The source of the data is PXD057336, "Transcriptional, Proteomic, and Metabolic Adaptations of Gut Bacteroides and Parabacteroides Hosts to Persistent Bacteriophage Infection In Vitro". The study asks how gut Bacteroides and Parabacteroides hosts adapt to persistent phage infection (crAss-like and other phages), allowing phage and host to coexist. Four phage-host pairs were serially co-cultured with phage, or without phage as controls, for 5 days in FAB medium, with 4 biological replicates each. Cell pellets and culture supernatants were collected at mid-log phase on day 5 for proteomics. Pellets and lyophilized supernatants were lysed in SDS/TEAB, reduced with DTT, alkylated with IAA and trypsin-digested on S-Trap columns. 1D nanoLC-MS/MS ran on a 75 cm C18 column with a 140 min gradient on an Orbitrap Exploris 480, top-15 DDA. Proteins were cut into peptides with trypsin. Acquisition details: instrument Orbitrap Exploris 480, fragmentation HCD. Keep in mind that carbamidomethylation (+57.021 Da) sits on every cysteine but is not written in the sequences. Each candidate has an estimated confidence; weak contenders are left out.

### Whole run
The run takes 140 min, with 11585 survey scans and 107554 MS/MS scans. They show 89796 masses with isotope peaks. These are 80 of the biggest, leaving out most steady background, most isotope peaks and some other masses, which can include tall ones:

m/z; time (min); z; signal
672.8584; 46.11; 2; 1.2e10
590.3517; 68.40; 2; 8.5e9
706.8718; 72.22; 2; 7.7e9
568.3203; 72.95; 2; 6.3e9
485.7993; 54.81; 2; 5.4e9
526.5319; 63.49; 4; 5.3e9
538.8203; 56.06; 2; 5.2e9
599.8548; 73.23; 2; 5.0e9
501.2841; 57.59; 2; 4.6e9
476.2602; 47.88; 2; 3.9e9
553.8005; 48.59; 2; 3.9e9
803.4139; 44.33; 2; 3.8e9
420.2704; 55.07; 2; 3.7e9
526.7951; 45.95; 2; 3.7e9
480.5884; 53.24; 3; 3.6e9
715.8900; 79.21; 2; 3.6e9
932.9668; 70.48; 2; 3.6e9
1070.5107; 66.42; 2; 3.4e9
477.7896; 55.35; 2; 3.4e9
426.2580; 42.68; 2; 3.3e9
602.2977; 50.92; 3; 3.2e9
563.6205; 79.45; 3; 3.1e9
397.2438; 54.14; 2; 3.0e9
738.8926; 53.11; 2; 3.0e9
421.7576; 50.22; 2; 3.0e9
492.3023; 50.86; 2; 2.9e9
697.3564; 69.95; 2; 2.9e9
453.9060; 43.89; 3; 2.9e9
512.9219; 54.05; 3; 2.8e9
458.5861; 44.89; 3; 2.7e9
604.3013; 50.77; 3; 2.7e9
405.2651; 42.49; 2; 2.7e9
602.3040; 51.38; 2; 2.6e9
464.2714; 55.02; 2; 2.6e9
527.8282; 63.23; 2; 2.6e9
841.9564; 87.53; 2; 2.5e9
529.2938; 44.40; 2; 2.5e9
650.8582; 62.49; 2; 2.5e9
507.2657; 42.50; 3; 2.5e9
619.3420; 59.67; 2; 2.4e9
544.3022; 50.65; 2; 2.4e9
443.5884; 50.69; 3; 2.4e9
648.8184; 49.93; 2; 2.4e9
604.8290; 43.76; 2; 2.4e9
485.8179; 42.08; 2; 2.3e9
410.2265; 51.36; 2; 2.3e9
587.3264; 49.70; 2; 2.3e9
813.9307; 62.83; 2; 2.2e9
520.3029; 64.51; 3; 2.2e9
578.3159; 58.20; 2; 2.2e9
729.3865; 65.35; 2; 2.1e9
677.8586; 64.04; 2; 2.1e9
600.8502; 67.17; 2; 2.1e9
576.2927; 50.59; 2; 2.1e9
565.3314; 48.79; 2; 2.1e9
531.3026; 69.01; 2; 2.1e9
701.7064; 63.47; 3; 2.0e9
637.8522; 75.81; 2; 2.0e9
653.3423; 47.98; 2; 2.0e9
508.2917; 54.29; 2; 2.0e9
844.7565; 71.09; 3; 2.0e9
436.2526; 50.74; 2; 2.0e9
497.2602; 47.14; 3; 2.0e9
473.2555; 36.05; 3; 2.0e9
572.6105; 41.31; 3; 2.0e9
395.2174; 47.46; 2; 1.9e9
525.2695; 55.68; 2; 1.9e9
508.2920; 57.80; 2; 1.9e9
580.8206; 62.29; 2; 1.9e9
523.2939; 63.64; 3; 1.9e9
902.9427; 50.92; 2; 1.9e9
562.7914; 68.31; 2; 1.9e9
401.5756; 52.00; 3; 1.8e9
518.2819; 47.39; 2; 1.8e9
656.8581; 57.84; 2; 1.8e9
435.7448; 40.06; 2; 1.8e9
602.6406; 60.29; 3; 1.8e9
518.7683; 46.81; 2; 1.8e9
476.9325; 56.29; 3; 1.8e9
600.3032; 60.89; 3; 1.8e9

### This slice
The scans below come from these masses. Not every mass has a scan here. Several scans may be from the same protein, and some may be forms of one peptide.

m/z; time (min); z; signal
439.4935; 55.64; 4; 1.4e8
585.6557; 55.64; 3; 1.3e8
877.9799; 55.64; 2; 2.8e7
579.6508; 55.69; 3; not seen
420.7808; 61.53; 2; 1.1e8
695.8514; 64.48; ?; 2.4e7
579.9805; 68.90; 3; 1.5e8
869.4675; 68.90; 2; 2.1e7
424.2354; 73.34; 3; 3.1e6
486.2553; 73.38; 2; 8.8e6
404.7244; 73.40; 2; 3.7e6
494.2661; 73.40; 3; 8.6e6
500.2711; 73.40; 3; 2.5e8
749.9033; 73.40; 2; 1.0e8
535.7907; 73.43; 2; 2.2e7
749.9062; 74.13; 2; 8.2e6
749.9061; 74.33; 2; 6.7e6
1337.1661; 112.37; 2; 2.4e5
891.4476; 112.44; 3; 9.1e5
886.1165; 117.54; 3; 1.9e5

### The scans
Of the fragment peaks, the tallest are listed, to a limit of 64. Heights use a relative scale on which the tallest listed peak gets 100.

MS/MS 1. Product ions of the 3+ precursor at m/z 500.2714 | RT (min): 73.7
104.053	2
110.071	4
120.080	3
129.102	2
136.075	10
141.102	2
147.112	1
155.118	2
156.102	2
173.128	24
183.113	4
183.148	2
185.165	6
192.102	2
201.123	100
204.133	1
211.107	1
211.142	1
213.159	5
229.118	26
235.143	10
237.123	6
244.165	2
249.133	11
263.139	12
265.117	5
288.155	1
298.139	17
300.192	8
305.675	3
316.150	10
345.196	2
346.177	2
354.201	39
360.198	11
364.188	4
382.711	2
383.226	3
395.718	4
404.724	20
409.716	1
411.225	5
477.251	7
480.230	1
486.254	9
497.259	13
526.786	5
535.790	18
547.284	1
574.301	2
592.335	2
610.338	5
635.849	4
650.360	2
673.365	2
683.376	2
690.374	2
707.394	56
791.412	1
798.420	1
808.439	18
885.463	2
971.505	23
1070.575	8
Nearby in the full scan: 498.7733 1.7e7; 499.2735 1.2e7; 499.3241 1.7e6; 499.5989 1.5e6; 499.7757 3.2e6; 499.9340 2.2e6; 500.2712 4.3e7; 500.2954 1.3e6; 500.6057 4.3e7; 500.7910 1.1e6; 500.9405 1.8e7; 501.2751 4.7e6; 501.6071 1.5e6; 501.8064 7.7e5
Peak labels: 360.198 [y4], 497.259 [y5], 249.133 [y5(2+)], 610.338 [y6], 305.675 [y6(2+)], 707.394 [y7], 354.201 [y7(2+)], 808.439 [y8], 404.724 [y8(2+)], 971.505 [y9], 486.254 [y9(2+)], 1070.575 [y10], 535.790 [y10(2+)], 592.335 [y11(2+)], 635.849 [y12(2+)], 229.118 [b2], 316.150 [b3], 480.230 [y5-NH3], 690.374 [y7-NH3], 791.412 [y8-NH3], 395.718 [y8-H2O(2+)], 477.251 [y9-H2O(2+)], 526.786 [y10-H2O(2+)], 211.107 [b2-H2O], 298.139 [b3-H2O], 411.225 [b4-H2O], 201.123 [a2], 288.155 [a3], 183.148 [int PL-CO], 185.165 [int IV-CO], 211.142 [int PL], 213.159 [int IV], 235.143 [int VY-CO], 237.123 [int YT-CO], 263.139 [int VY], 265.117 [int YT], 300.192 [int SIV], 346.177 [int VYT-H2O], 364.188 [int VYT], 110.071 [Imm-H], 136.075 [Imm-Y]
Candidate: DLSIVYTPLHGAGR (prob. 0.99)
Source protein: Phospho-sugar mutase (DWZ95_18470, A0A415N1S1, Bacteroides intestinalis)

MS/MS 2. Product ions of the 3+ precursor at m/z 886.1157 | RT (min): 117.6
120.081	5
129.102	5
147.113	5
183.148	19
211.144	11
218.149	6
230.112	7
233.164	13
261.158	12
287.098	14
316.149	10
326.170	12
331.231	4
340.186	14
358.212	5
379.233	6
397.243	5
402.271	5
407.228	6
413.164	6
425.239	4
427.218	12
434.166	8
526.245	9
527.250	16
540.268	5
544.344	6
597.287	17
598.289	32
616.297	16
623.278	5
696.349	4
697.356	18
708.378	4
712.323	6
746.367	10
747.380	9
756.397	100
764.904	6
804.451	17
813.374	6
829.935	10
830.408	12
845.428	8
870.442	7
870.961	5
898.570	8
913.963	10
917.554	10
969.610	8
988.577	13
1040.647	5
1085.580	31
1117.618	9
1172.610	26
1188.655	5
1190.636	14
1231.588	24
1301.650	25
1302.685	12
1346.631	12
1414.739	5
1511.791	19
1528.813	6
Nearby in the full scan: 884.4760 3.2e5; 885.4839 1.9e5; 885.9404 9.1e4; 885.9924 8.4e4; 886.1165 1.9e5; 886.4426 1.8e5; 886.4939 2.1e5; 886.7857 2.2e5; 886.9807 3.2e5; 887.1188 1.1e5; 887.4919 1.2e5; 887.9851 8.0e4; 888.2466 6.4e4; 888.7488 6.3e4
Peak labels: 147.113 [y1], 218.149 [y2], 331.231 [y3], 402.271 [y4], 804.451 [y8], 917.554 [y9], 988.577 [y10], 1117.618 [y11], 1188.655 [y12], 1302.685 [y13], 1528.813 [y15], 764.904 [y15(2+)], 870.442 [y17(2+)], 913.963 [y18(2+)], 287.098 [b3], 434.166 [b4], 830.408 [b8], 129.102 [y1-H2O], 1414.739 [y14-NH3], 1511.791 [y15-NH3], 756.397 [y15-NH3(2+)], 813.374 [b8-NH3], 397.243 [int PTVV], 623.278 [int PNPENA], 120.081 [Imm-F]
Candidate: DGNFPTVVSPNPENAEALSMAIALAK (prob. 0.99)
Source protein: Phospho-sugar mutase (DWZ95_18470, A0A415N1S1, Bacteroides intestinalis)
Probable second peptide in the scan: IFPIESPAIDSIEVNK (2+, m/z 886.48): 261.158 [b2], 358.212 [b3], 1085.580 [y10], 1172.610 [y11], 1301.650 [y12]

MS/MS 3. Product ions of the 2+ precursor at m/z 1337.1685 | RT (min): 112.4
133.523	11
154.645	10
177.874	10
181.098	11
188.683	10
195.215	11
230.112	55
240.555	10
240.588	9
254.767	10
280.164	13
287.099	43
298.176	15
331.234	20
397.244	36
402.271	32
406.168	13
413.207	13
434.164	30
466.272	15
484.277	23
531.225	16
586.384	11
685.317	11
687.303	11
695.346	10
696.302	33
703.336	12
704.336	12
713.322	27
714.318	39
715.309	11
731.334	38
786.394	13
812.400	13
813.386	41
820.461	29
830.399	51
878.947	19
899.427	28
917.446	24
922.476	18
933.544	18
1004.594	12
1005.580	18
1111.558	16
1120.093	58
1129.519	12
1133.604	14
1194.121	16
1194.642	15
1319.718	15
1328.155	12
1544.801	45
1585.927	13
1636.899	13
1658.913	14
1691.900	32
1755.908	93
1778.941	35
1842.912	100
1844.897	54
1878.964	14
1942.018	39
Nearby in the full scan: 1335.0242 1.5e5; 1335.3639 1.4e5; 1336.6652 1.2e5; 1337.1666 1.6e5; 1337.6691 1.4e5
Peak labels: 331.234 [y3], 402.271 [y4], 586.384 [y6], 820.461 [y8], 933.544 [y9], 1004.594 [y10], 1133.604 [y11], 1544.801 [y15], 1755.908 [y17], 1842.912 [y18], 1942.018 [y19], 1120.093 [y22(2+)], 287.099 [b3], 434.164 [b4], 531.225 [b5], 731.334 [b7], 830.399 [b8], 917.446 [b9], 1691.900 [y17-CH4SO], 1111.558 [y22-NH3(2+)], 713.322 [b7-H2O], 714.318 [b7-NH3], 812.400 [b8-H2O], 813.386 [b8-NH3], 899.427 [b9-H2O], 1328.155 [p-NH3(2+)], 280.164 [int PTV-H2O], 298.176 [int PTV], 397.244 [int PTVV], 484.277 [int PTVVS]
Candidate: DGNFPTVVSPNPENAEALSM[Oxidation]AIALAK picked at isotope +1 (prob. 0.99)
Source protein: Phospho-sugar mutase (DWZ95_18470, A0A415N1S1, Bacteroides intestinalis)

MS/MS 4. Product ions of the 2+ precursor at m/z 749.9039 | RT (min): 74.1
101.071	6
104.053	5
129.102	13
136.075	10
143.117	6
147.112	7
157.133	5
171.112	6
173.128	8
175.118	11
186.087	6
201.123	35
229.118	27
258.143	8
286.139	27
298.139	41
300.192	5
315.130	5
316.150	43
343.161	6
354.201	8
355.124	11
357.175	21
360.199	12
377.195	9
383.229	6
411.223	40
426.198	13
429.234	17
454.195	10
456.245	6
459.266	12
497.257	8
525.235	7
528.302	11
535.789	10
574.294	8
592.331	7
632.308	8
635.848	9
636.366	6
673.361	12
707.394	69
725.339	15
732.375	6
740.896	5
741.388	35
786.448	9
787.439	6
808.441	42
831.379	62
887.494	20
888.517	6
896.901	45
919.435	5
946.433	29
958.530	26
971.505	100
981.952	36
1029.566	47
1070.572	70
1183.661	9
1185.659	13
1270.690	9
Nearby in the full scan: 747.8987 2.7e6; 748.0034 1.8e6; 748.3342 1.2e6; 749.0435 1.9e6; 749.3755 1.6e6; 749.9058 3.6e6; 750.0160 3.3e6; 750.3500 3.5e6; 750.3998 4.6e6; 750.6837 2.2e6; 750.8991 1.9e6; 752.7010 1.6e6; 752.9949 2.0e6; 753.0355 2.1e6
Same neutral mass as scan 1, in a different charge state and at about the same time. Recurring here: scan 1's y7, y7(2+), y8, y9, y10, y10(2+), y11(2+) and y12(2+).
Peak labels: 175.118 [y1], 360.199 [y4], 497.257 [y5], 707.394 [y7], 354.201 [y7(2+)], 808.441 [y8], 971.505 [y9], 1070.572 [y10], 535.789 [y10(2+)], 1183.661 [y11], 592.331 [y11(2+)], 1270.690 [y12], 635.848 [y12(2+)], 229.118 [b2], 316.150 [b3], 429.234 [b4], 528.302 [b5], 298.139 [b3-H2O], 411.223 [b4-H2O], 673.361 [b6-H2O], 201.123 [a2], 740.896 [p-H2O(2+)], 741.388 [p-NH3(2+)], 186.087 [int GAG], 300.192 [int SIV], 136.075 [Imm-Y]
Candidate: DLSIVYTPLHGAGR (prob. 0.99)
Source protein: Phospho-sugar mutase (DWZ95_18470, A0A415N1S1, Bacteroides intestinalis)
Probable second peptide in the scan: DGIAVMPDADRGAELTGSDMAR (3+, m/z 750.01): 286.139 [b3], 357.175 [b4], 377.195 [y3], 456.245 [b5]

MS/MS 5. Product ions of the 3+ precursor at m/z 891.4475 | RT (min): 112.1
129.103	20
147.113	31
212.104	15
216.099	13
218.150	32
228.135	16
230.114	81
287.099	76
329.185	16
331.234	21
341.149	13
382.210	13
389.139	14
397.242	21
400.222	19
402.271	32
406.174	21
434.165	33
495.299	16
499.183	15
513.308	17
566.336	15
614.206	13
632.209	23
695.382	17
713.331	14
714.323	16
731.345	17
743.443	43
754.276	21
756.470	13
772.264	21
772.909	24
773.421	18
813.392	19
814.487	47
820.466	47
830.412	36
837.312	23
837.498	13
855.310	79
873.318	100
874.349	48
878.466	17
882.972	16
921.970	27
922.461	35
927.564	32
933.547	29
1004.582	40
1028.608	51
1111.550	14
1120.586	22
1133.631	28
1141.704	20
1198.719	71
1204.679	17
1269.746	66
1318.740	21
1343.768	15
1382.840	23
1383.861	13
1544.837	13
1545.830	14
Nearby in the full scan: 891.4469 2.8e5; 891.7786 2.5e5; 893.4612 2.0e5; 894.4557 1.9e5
Compared with scan 2, this peptide measures about 16.00 Da heavier. Shared peaks include scan 2's b3, b4, b8, y1, y2, y3 and y4. Moved by the same mass, divided by the ion's charge: that scan's y8 to 820.466, y9 to 933.547, y10 to 1004.582, y11 to 1133.631, y15(2+) to 772.909.
Peak labels: 147.113 [y1], 218.150 [y2], 331.234 [y3], 402.271 [y4], 820.466 [y8], 933.547 [y9], 1004.582 [y10], 1133.631 [y11], 1204.679 [y12], 772.909 [y15(2+)], 878.466 [y17(2+)], 921.970 [y18(2+)], 287.099 [b3], 434.165 [b4], 731.345 [b7], 830.412 [b8], 129.103 [y1-H2O], 713.331 [b7-H2O], 714.323 [b7-NH3], 813.392 [b8-NH3], 406.174 [a4], 341.149 [int NPE]
Candidate: DGNFPTVVSPNPENAEALSM[Oxidation]AIALAK (prob. 0.99)
Source protein: Phospho-sugar mutase (DWZ95_18470, A0A415N1S1, Bacteroides intestinalis)

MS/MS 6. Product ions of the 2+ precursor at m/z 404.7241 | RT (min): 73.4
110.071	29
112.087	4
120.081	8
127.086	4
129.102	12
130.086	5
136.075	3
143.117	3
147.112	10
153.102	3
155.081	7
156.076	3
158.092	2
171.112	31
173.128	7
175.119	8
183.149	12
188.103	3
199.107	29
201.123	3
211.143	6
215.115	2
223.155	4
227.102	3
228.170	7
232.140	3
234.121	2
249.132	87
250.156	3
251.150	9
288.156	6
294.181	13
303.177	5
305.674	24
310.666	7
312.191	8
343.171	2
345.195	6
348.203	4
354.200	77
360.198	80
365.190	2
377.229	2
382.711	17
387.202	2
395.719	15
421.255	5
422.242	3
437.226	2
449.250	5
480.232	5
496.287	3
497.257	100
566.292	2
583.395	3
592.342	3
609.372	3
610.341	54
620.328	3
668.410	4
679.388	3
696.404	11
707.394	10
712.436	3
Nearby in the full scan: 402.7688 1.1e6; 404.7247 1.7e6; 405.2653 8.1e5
Against scan 1, the neutral mass is about 690.36 Da lighter. The two peak together, so the shorter may have broken off the longer in the ion source. The peaks in common include that scan's y4, y5, y5(2+), y6, y6(2+), y7 and y7(2+).
Peak labels: 175.119 [y1], 232.140 [y2], 303.177 [y3], 360.198 [y4], 497.257 [y5], 249.132 [y5(2+)], 610.341 [y6], 305.674 [y6(2+)], 707.394 [y7], 354.200 [y7(2+)], 199.107 [b2], 312.191 [b3], 449.250 [b4], 158.092 [y1-NH3], 215.115 [y2-NH3], 343.171 [y4-NH3], 480.232 [y5-NH3], 294.181 [b3-H2O], 171.112 [a2], 421.255 [a4], 395.719 [p-H2O(2+)], 183.149 [int PL-CO], 211.143 [int PL], 223.155 [int LH-CO], 251.150 [int LH], 348.203 [int PLH], 110.071 [Imm-H], 112.087 [Imm-R-NH3]
Candidate: TPLHGAGR (prob. 0.99)
Source protein: Phospho-sugar mutase (DWZ95_18470, A0A415N1S1, Bacteroides intestinalis)

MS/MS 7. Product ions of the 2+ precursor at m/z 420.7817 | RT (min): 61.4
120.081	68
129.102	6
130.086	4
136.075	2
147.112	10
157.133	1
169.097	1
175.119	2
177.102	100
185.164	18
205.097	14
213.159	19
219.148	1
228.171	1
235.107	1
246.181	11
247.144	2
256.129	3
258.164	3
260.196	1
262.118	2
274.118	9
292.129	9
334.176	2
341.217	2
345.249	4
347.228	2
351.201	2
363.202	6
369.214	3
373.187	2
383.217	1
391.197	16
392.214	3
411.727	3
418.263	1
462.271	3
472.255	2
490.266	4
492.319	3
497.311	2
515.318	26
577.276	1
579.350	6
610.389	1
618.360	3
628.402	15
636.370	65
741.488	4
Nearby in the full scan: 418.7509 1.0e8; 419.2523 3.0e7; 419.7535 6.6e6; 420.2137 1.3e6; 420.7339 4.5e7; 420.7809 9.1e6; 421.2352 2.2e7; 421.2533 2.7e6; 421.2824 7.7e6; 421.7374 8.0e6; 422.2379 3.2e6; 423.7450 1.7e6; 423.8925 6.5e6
Peak labels: 147.112 [y1], 260.196 [y2], 347.228 [y3], 418.263 [y4], 515.318 [y5], 258.164 [y5(2+)], 628.402 [y6], 741.488 [y7], 213.159 [b2], 129.102 [y1-H2O], 130.086 [y1-NH3], 497.311 [y5-H2O], 610.389 [y6-H2O], 185.164 [a2], 256.129 [int PAS], 369.214 [int IPAS]
Candidate: VLIPASLK (prob. 0.99)
Source protein: Phospho-sugar mutase (DWZ95_18470, A0A415N1S1, Bacteroides intestinalis)
Probable second peptide in the scan: GFGSFVVK (2+, m/z 420.73): 205.097 [b2], 246.181 [y2], 262.118 [b3], 345.249 [y3], 492.319 [y4], 579.350 [y5], 636.370 [y6]

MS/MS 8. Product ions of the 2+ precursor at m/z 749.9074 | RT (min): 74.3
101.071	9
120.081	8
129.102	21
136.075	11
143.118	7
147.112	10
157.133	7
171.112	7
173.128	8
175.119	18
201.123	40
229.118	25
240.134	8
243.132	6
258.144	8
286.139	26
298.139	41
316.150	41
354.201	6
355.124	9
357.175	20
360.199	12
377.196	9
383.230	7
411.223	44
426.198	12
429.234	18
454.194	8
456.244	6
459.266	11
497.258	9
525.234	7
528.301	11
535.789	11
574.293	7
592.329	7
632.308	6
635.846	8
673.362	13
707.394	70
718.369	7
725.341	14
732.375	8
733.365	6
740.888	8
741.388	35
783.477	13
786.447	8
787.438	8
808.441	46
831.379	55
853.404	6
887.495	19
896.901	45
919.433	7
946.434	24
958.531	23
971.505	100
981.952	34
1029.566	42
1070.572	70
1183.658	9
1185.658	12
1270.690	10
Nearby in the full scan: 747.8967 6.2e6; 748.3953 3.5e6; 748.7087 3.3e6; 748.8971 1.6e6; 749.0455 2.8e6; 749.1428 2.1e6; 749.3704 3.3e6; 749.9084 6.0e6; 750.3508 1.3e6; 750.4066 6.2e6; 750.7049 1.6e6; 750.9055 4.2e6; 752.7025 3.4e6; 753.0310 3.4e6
Same precursor as scan 4 and at about the same time. The peaks in common include scan 4's y8, y9, y10, y10(2+), y11, y11(2+), y12 and y12(2+).
Peak labels: 175.119 [y1], 360.199 [y4], 497.258 [y5], 707.394 [y7], 354.201 [y7(2+)], 808.441 [y8], 971.505 [y9], 1070.572 [y10], 535.789 [y10(2+)], 1183.658 [y11], 592.329 [y11(2+)], 1270.690 [y12], 635.846 [y12(2+)], 229.118 [b2], 316.150 [b3], 429.234 [b4], 528.301 [b5], 298.139 [b3-H2O], 411.223 [b4-H2O], 201.123 [a2], 741.388 [p-NH3(2+)], 136.075 [Imm-Y]
Candidate: DLSIVYTPLHGAGR (prob. 0.99)
Source protein: Phospho-sugar mutase (DWZ95_18470, A0A415N1S1, Bacteroides intestinalis)
Probable second peptide in the scan: DGIAVMPDADRGAELTGSDMAR (3+, m/z 750.01): 286.139 [b3], 357.175 [b4], 377.196 [y3], 456.244 [b5]

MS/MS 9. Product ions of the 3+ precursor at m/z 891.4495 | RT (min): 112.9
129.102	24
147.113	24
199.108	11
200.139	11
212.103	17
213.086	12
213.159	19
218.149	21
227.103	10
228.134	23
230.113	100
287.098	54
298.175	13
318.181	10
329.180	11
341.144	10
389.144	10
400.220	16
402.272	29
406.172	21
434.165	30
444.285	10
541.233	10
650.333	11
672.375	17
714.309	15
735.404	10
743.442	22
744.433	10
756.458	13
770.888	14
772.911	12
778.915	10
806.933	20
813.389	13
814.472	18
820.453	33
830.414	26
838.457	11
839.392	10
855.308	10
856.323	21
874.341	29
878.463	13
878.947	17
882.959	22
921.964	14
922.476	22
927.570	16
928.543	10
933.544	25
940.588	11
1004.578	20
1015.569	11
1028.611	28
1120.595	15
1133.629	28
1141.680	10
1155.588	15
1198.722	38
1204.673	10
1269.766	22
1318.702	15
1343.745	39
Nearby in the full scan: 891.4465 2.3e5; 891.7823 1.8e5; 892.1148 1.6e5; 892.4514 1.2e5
Same precursor as scan 5. The peaks in common include scan 5's y8, y9, y10, y11, y12, y15(2+), y17(2+) and y18(2+).
Peak labels: 147.113 [y1], 218.149 [y2], 402.272 [y4], 820.453 [y8], 933.544 [y9], 1004.578 [y10], 1133.629 [y11], 1204.673 [y12], 1318.702 [y13], 772.911 [y15(2+)], 878.463 [y17(2+)], 921.964 [y18(2+)], 287.098 [b3], 434.165 [b4], 830.414 [b8], 129.102 [y1-H2O], 200.139 [y2-H2O], 756.458 [y8-CH4SO], 940.588 [y10-CH4SO], 714.309 [b7-NH3], 813.389 [b8-NH3], 406.172 [a4], 298.175 [int PTV], 341.144 [int NPE]
Candidate: DGNFPTVVSPNPENAEALSM[Oxidation]AIALAK (prob. 0.99)
Source protein: Phospho-sugar mutase (DWZ95_18470, A0A415N1S1, Bacteroides intestinalis)

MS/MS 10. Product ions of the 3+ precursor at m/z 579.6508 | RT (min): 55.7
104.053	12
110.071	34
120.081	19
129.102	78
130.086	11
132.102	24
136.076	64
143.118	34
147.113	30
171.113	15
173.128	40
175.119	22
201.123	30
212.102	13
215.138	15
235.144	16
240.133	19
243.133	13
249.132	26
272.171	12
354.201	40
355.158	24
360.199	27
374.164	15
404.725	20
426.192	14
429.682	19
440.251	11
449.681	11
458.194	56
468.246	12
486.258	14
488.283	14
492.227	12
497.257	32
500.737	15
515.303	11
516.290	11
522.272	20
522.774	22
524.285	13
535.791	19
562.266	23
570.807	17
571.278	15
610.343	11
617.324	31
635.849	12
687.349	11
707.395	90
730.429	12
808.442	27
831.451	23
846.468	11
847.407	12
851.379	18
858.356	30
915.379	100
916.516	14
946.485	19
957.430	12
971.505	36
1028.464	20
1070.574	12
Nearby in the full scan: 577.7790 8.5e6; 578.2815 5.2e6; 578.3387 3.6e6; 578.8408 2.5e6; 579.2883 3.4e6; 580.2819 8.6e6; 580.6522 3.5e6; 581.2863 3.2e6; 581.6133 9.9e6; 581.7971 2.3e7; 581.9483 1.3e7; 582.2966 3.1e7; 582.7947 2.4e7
Relative to scan 8, this peptide measures about 238.13 Da heavier. The peaks in common include scan 8's y5, y7, y7(2+), y8, y9, y10, y10(2+) and y12(2+).
Peak labels: 175.119 [y1], 360.199 [y4], 497.257 [y5], 249.132 [y5(2+)], 610.343 [y6], 707.395 [y7], 354.201 [y7(2+)], 808.442 [y8], 404.725 [y8(2+)], 971.505 [y9], 486.258 [y9(2+)], 1070.574 [y10], 535.791 [y10(2+)], 635.849 [y12(2+)], 240.133 [b2-NH3], 120.081 [b2-H2O(2+)], 110.071 [Imm-H], 136.076 [Imm-Y]
Candidate: QKD[Dehydrated]LSIVYTPLHGAGR (prob. 0.60); alternatively QKDLS[Dehydrated]IVYTPLHGAGR (prob. 0.25)
These differ only in where the modification sits.
Source protein: Phospho-sugar mutase (DWZ95_18470, A0A415N1S1, Bacteroides intestinalis)

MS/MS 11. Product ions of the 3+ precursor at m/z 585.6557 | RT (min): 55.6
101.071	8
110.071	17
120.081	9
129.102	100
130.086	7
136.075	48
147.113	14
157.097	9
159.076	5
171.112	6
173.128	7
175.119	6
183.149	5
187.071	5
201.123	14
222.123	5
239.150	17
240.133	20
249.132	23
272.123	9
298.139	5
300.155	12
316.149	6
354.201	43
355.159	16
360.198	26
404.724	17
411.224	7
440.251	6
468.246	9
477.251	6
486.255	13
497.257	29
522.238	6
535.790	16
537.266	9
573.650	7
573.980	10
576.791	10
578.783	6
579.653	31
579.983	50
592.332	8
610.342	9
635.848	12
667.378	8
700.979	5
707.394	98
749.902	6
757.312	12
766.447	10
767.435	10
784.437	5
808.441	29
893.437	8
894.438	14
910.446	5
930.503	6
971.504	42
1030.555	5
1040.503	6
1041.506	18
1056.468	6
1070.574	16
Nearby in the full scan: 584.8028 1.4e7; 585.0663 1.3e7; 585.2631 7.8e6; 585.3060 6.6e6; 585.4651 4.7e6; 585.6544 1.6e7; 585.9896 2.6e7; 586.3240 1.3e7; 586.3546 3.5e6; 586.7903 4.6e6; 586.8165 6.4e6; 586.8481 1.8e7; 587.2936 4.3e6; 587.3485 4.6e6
Relative to scan 8, the neutral mass is about 256.15 Da heavier. The peaks in common include scan 8's y7, y7(2+), y8, y9, y10, y10(2+), y11(2+) and y12(2+).
Peak labels: 175.119 [y1], 360.198 [y4], 497.257 [y5], 249.132 [y5(2+)], 610.342 [y6], 707.394 [y7], 354.201 [y7(2+)], 808.441 [y8], 404.724 [y8(2+)], 971.504 [y9], 486.255 [y9(2+)], 1070.574 [y10], 535.790 [y10(2+)], 592.332 [y11(2+)], 635.848 [y12(2+)], 749.902 [y14(2+)], 477.251 [y9-H2O(2+)], 239.150 [b2-H2O], 240.133 [b2-NH3], 120.081 [b2-H2O(2+)], 355.159 [b3-NH3], 468.246 [b4-NH3], 667.378 [b6-H2O], 766.447 [b7-H2O], 767.435 [b7-NH3], 1030.555 [b9-H2O], 101.071 [a1], 579.653 [p-H2O(3+)], 579.983 [p-NH3(3+)], 173.128 [int LS-CO], 201.123 [int LS], 298.139 [int DLS-H2O], 316.149 [int DLS], 110.071 [Imm-H], 136.075 [Imm-Y]
Candidate: QKDLSIVYTPLHGAGR (prob. 0.99)
Source protein: Phospho-sugar mutase (DWZ95_18470, A0A415N1S1, Bacteroides intestinalis)

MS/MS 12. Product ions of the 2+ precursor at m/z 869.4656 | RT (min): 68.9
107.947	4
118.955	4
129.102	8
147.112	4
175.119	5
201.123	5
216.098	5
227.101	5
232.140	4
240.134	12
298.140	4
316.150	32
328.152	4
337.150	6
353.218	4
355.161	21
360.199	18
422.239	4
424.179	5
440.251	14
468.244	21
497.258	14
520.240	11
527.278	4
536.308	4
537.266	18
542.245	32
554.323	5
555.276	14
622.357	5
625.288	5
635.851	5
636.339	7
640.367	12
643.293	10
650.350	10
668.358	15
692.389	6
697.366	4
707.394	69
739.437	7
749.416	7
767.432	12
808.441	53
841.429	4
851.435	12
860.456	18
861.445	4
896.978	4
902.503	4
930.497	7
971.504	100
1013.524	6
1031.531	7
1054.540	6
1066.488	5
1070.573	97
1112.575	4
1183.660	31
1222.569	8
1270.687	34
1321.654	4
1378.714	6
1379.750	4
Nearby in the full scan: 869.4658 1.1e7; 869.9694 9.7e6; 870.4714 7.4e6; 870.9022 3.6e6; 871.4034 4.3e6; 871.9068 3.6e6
Relative to scan 11, this peptide measures about 17.03 Da lighter. Recurring here: that scan's y1, y4, y5, y7, y8, y9, y10 and y12(2+).
Peak labels: 175.119 [y1], 232.140 [y2], 360.199 [y4], 497.258 [y5], 707.394 [y7], 808.441 [y8], 971.504 [y9], 1070.573 [y10], 1183.660 [y11], 1270.687 [y12], 635.851 [y12(2+)], 692.389 [y13(2+)], 240.134 [b2], 355.161 [b3], 468.244 [b4], 555.276 [b5], 668.358 [b6], 767.432 [b7], 930.497 [b8], 1031.531 [b9], 527.278 [y10-NH3(2+)], 337.150 [b3-H2O], 537.266 [b5-H2O], 650.350 [b6-H2O], 749.416 [b7-H2O], 1013.524 [b9-H2O], 440.251 [a4], 640.367 [a6], 739.437 [a7], 902.503 [a8], 860.456 [p-H2O(2+)], 201.123 [int LS], 298.140 [int DLS-H2O], 316.150 [int DLS]
Candidate: [Gln->pyro-Glu]-QKDLSIVYTPLHGAGR (prob. 0.99)
Source protein: Phospho-sugar mutase (DWZ95_18470, A0A415N1S1, Bacteroides intestinalis)

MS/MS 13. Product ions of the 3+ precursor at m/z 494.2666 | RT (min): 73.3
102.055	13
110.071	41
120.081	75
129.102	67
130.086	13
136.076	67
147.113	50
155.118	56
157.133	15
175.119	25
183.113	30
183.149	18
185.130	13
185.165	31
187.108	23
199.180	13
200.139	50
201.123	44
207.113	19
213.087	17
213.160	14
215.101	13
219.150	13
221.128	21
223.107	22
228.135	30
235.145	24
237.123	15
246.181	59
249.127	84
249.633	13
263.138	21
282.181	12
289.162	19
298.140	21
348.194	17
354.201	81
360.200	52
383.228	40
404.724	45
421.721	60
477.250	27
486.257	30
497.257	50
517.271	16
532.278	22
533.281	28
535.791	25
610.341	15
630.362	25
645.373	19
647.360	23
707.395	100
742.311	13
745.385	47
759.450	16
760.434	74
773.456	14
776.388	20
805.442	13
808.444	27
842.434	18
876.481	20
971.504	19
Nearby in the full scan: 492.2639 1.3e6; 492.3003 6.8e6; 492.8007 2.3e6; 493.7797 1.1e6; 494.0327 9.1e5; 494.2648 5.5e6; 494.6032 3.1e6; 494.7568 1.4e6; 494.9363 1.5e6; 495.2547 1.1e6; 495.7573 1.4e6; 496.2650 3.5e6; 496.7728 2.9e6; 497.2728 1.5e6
Against scan 1, this peptide measures about 18.01 Da lighter. Recurring here: that scan's y6, y7, y7(2+), y8, y8(2+), y9, y9(2+) and y10(2+). Moved by the same mass: that scan's b3 to 298.140.
Peak labels: 175.119 [y1], 360.200 [y4], 497.257 [y5], 610.341 [y6], 707.395 [y7], 354.201 [y7(2+)], 808.444 [y8], 404.724 [y8(2+)], 971.504 [y9], 486.257 [y9(2+)], 535.791 [y10(2+)], 298.140 [b3], 477.250 [y9-H2O(2+)], 183.113 [a2], 533.281 [int PLHGAG], 110.071 [Imm-H], 136.076 [Imm-Y]
Candidate: D[Dehydrated]LSIVYTPLHGAGR (prob. 0.50); alternatively DLS[Dehydrated]IVYTPLHGAGR (prob. 0.35)
These differ only in where the modification sits.
Source protein: Phospho-sugar mutase (DWZ95_18470, A0A415N1S1, Bacteroides intestinalis)

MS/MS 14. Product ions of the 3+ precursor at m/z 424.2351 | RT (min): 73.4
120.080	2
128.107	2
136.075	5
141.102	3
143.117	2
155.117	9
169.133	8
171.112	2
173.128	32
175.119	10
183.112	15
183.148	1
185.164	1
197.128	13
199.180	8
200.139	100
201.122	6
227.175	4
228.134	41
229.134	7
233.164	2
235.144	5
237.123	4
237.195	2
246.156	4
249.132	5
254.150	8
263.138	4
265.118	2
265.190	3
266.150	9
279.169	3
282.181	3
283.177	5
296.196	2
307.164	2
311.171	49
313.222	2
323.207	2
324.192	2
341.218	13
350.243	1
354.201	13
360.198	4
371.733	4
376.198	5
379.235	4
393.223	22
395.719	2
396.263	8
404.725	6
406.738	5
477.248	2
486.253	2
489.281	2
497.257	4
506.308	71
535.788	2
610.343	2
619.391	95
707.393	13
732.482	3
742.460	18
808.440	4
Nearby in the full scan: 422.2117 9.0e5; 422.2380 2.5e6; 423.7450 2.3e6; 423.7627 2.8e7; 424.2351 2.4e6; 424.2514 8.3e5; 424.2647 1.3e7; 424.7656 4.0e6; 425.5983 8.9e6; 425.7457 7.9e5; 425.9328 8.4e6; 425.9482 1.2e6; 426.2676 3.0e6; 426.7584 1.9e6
Against scan 1, this peptide measures about 228.11 Da lighter. Recurring here: that scan's y5(2+), y6, y7, y7(2+), y8, y8(2+), y9(2+) and y10(2+).
Peak labels: 175.119 [y1], 360.198 [y4], 497.257 [y5], 249.132 [y5(2+)], 610.343 [y6], 707.393 [y7], 354.201 [y7(2+)], 808.440 [y8], 404.725 [y8(2+)], 486.253 [y9(2+)], 535.788 [y10(2+)], 201.122 [b2], 395.719 [y8-H2O(2+)], 477.248 [y9-H2O(2+)], 183.112 [b2-H2O], 282.181 [b3-H2O], 173.128 [a2], 136.075 [Imm-Y]
Candidate: SIVYTPLHGAGR (prob. 0.98)
Source protein: Phospho-sugar mutase (DWZ95_18470, A0A415N1S1, Bacteroides intestinalis)

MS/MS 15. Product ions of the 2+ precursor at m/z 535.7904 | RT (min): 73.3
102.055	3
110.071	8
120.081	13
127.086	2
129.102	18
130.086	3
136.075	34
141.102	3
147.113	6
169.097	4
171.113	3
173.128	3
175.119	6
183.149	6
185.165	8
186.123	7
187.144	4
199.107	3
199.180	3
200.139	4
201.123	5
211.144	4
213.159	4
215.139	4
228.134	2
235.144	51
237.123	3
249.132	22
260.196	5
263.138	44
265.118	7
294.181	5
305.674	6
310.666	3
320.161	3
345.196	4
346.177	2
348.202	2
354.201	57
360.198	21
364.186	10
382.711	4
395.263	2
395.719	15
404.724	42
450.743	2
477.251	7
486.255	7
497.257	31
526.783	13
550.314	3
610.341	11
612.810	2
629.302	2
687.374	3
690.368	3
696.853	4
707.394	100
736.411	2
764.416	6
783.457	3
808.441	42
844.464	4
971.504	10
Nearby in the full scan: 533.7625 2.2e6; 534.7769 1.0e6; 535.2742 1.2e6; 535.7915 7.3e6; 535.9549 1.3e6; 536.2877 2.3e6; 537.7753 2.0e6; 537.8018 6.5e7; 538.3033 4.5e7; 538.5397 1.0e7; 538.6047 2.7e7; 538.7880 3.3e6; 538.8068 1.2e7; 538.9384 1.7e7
Compared with scan 14, this peptide measures about 200.12 Da lighter. Shared peaks include scan 14's y5, y5(2+), y6, y7, y7(2+), y8, y8(2+) and y9(2+).
Peak labels: 175.119 [y1], 360.198 [y4], 497.257 [y5], 249.132 [y5(2+)], 610.341 [y6], 305.674 [y6(2+)], 707.394 [y7], 354.201 [y7(2+)], 808.441 [y8], 404.724 [y8(2+)], 971.504 [y9], 486.255 [y9(2+)], 263.138 [b2], 364.186 [b3], 690.368 [y7-NH3], 395.719 [y8-H2O(2+)], 477.251 [y9-H2O(2+)], 346.177 [b3-H2O], 235.144 [a2], 526.783 [p-H2O(2+)], 171.113 [int TP-CO], 183.149 [int PL-CO], 199.107 [int TP], 211.144 [int PL], 237.123 [int YT-CO], 265.118 [int YT], 348.202 [int PLH], 110.071 [Imm-H], 136.075 [Imm-Y]
Candidate: VYTPLHGAGR (prob. 0.99)
Source protein: Phospho-sugar mutase (DWZ95_18470, A0A415N1S1, Bacteroides intestinalis)

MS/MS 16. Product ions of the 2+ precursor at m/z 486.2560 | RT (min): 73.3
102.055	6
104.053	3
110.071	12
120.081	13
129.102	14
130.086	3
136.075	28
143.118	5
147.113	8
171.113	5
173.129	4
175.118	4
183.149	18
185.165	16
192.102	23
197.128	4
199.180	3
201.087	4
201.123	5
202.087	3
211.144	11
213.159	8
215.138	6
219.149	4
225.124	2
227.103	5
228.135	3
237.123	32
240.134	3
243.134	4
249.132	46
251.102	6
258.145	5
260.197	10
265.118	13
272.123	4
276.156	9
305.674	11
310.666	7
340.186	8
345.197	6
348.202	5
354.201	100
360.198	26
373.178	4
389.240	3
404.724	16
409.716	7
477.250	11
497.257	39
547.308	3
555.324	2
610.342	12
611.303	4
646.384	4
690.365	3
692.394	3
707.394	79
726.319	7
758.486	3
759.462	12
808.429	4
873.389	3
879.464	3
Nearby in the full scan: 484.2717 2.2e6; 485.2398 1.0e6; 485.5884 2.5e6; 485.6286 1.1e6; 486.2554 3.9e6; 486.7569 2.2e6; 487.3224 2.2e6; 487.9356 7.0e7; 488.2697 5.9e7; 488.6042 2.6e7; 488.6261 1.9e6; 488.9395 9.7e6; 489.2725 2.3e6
Against scan 15, the neutral mass is about 99.07 Da lighter. Recurring here: scan 15's y4, y5, y5(2+), y6, y6(2+), y7, y7(2+) and y8(2+). Moved by the same mass: scan 15's b3 to 265.118 (b2 here).
Peak labels: 175.118 [y1], 360.198 [y4], 497.257 [y5], 249.132 [y5(2+)], 610.342 [y6], 305.674 [y6(2+)], 707.394 [y7], 354.201 [y7(2+)], 404.724 [y8(2+)], 265.118 [b2], 690.365 [y7-NH3], 237.123 [a2], 477.250 [p-H2O(2+)], 183.149 [int PL-CO], 211.144 [int PL], 348.202 [int PLH], 110.071 [Imm-H], 136.075 [Imm-Y]
Candidate: YTPLHGAGR (prob. 0.99)
Source protein: Phospho-sugar mutase (DWZ95_18470, A0A415N1S1, Bacteroides intestinalis)

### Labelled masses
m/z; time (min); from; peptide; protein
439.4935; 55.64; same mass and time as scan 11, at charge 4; QKDLSIVYTPLHGAGR; Phospho-sugar mutase (A0A415N1S1)
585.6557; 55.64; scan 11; QKDLSIVYTPLHGAGR; Phospho-sugar mutase (A0A415N1S1)
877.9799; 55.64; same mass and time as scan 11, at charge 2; QKDLSIVYTPLHGAGR; Phospho-sugar mutase (A0A415N1S1)
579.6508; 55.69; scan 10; QKD[Dehydrated]LSIVYTPLHGAGR (site uncertain); Phospho-sugar mutase (A0A415N1S1)
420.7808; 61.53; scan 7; VLIPASLK; Phospho-sugar mutase (A0A415N1S1)
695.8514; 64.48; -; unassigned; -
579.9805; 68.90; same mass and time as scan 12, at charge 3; [Gln->pyro-Glu]-QKDLSIVYTPLHGAGR; Phospho-sugar mutase (A0A415N1S1)
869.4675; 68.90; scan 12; [Gln->pyro-Glu]-QKDLSIVYTPLHGAGR; Phospho-sugar mutase (A0A415N1S1)
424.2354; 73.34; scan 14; SIVYTPLHGAGR; Phospho-sugar mutase (A0A415N1S1)
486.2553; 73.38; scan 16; YTPLHGAGR; Phospho-sugar mutase (A0A415N1S1)
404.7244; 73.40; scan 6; TPLHGAGR; Phospho-sugar mutase (A0A415N1S1)
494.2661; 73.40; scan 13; D[Dehydrated]LSIVYTPLHGAGR (site uncertain); Phospho-sugar mutase (A0A415N1S1)
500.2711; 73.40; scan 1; DLSIVYTPLHGAGR; Phospho-sugar mutase (A0A415N1S1)
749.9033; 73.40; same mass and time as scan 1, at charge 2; DLSIVYTPLHGAGR; Phospho-sugar mutase (A0A415N1S1)
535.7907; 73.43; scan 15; VYTPLHGAGR; Phospho-sugar mutase (A0A415N1S1)
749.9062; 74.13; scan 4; DLSIVYTPLHGAGR; Phospho-sugar mutase (A0A415N1S1)
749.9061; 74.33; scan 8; DLSIVYTPLHGAGR; Phospho-sugar mutase (A0A415N1S1)
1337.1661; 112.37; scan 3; DGNFPTVVSPNPENAEALSM[Oxidation]AIALAK picked at isotope +1; Phospho-sugar mutase (A0A415N1S1)
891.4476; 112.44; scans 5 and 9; DGNFPTVVSPNPENAEALSM[Oxidation]AIALAK; Phospho-sugar mutase (A0A415N1S1)
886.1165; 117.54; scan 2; DGNFPTVVSPNPENAEALSMAIALAK; Phospho-sugar mutase (A0A415N1S1)

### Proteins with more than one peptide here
- Scans 1, 2, 3, 4, 5, 6, 7, 8, 9, 10, 11, 12, 13, 14, 15 and 16: 8 peptides of Phospho-sugar mutase (DWZ95_18470, A0A415N1S1, Bacteroides intestinalis). These scans cover residues 230-253 and 270-295 of its 580 residues.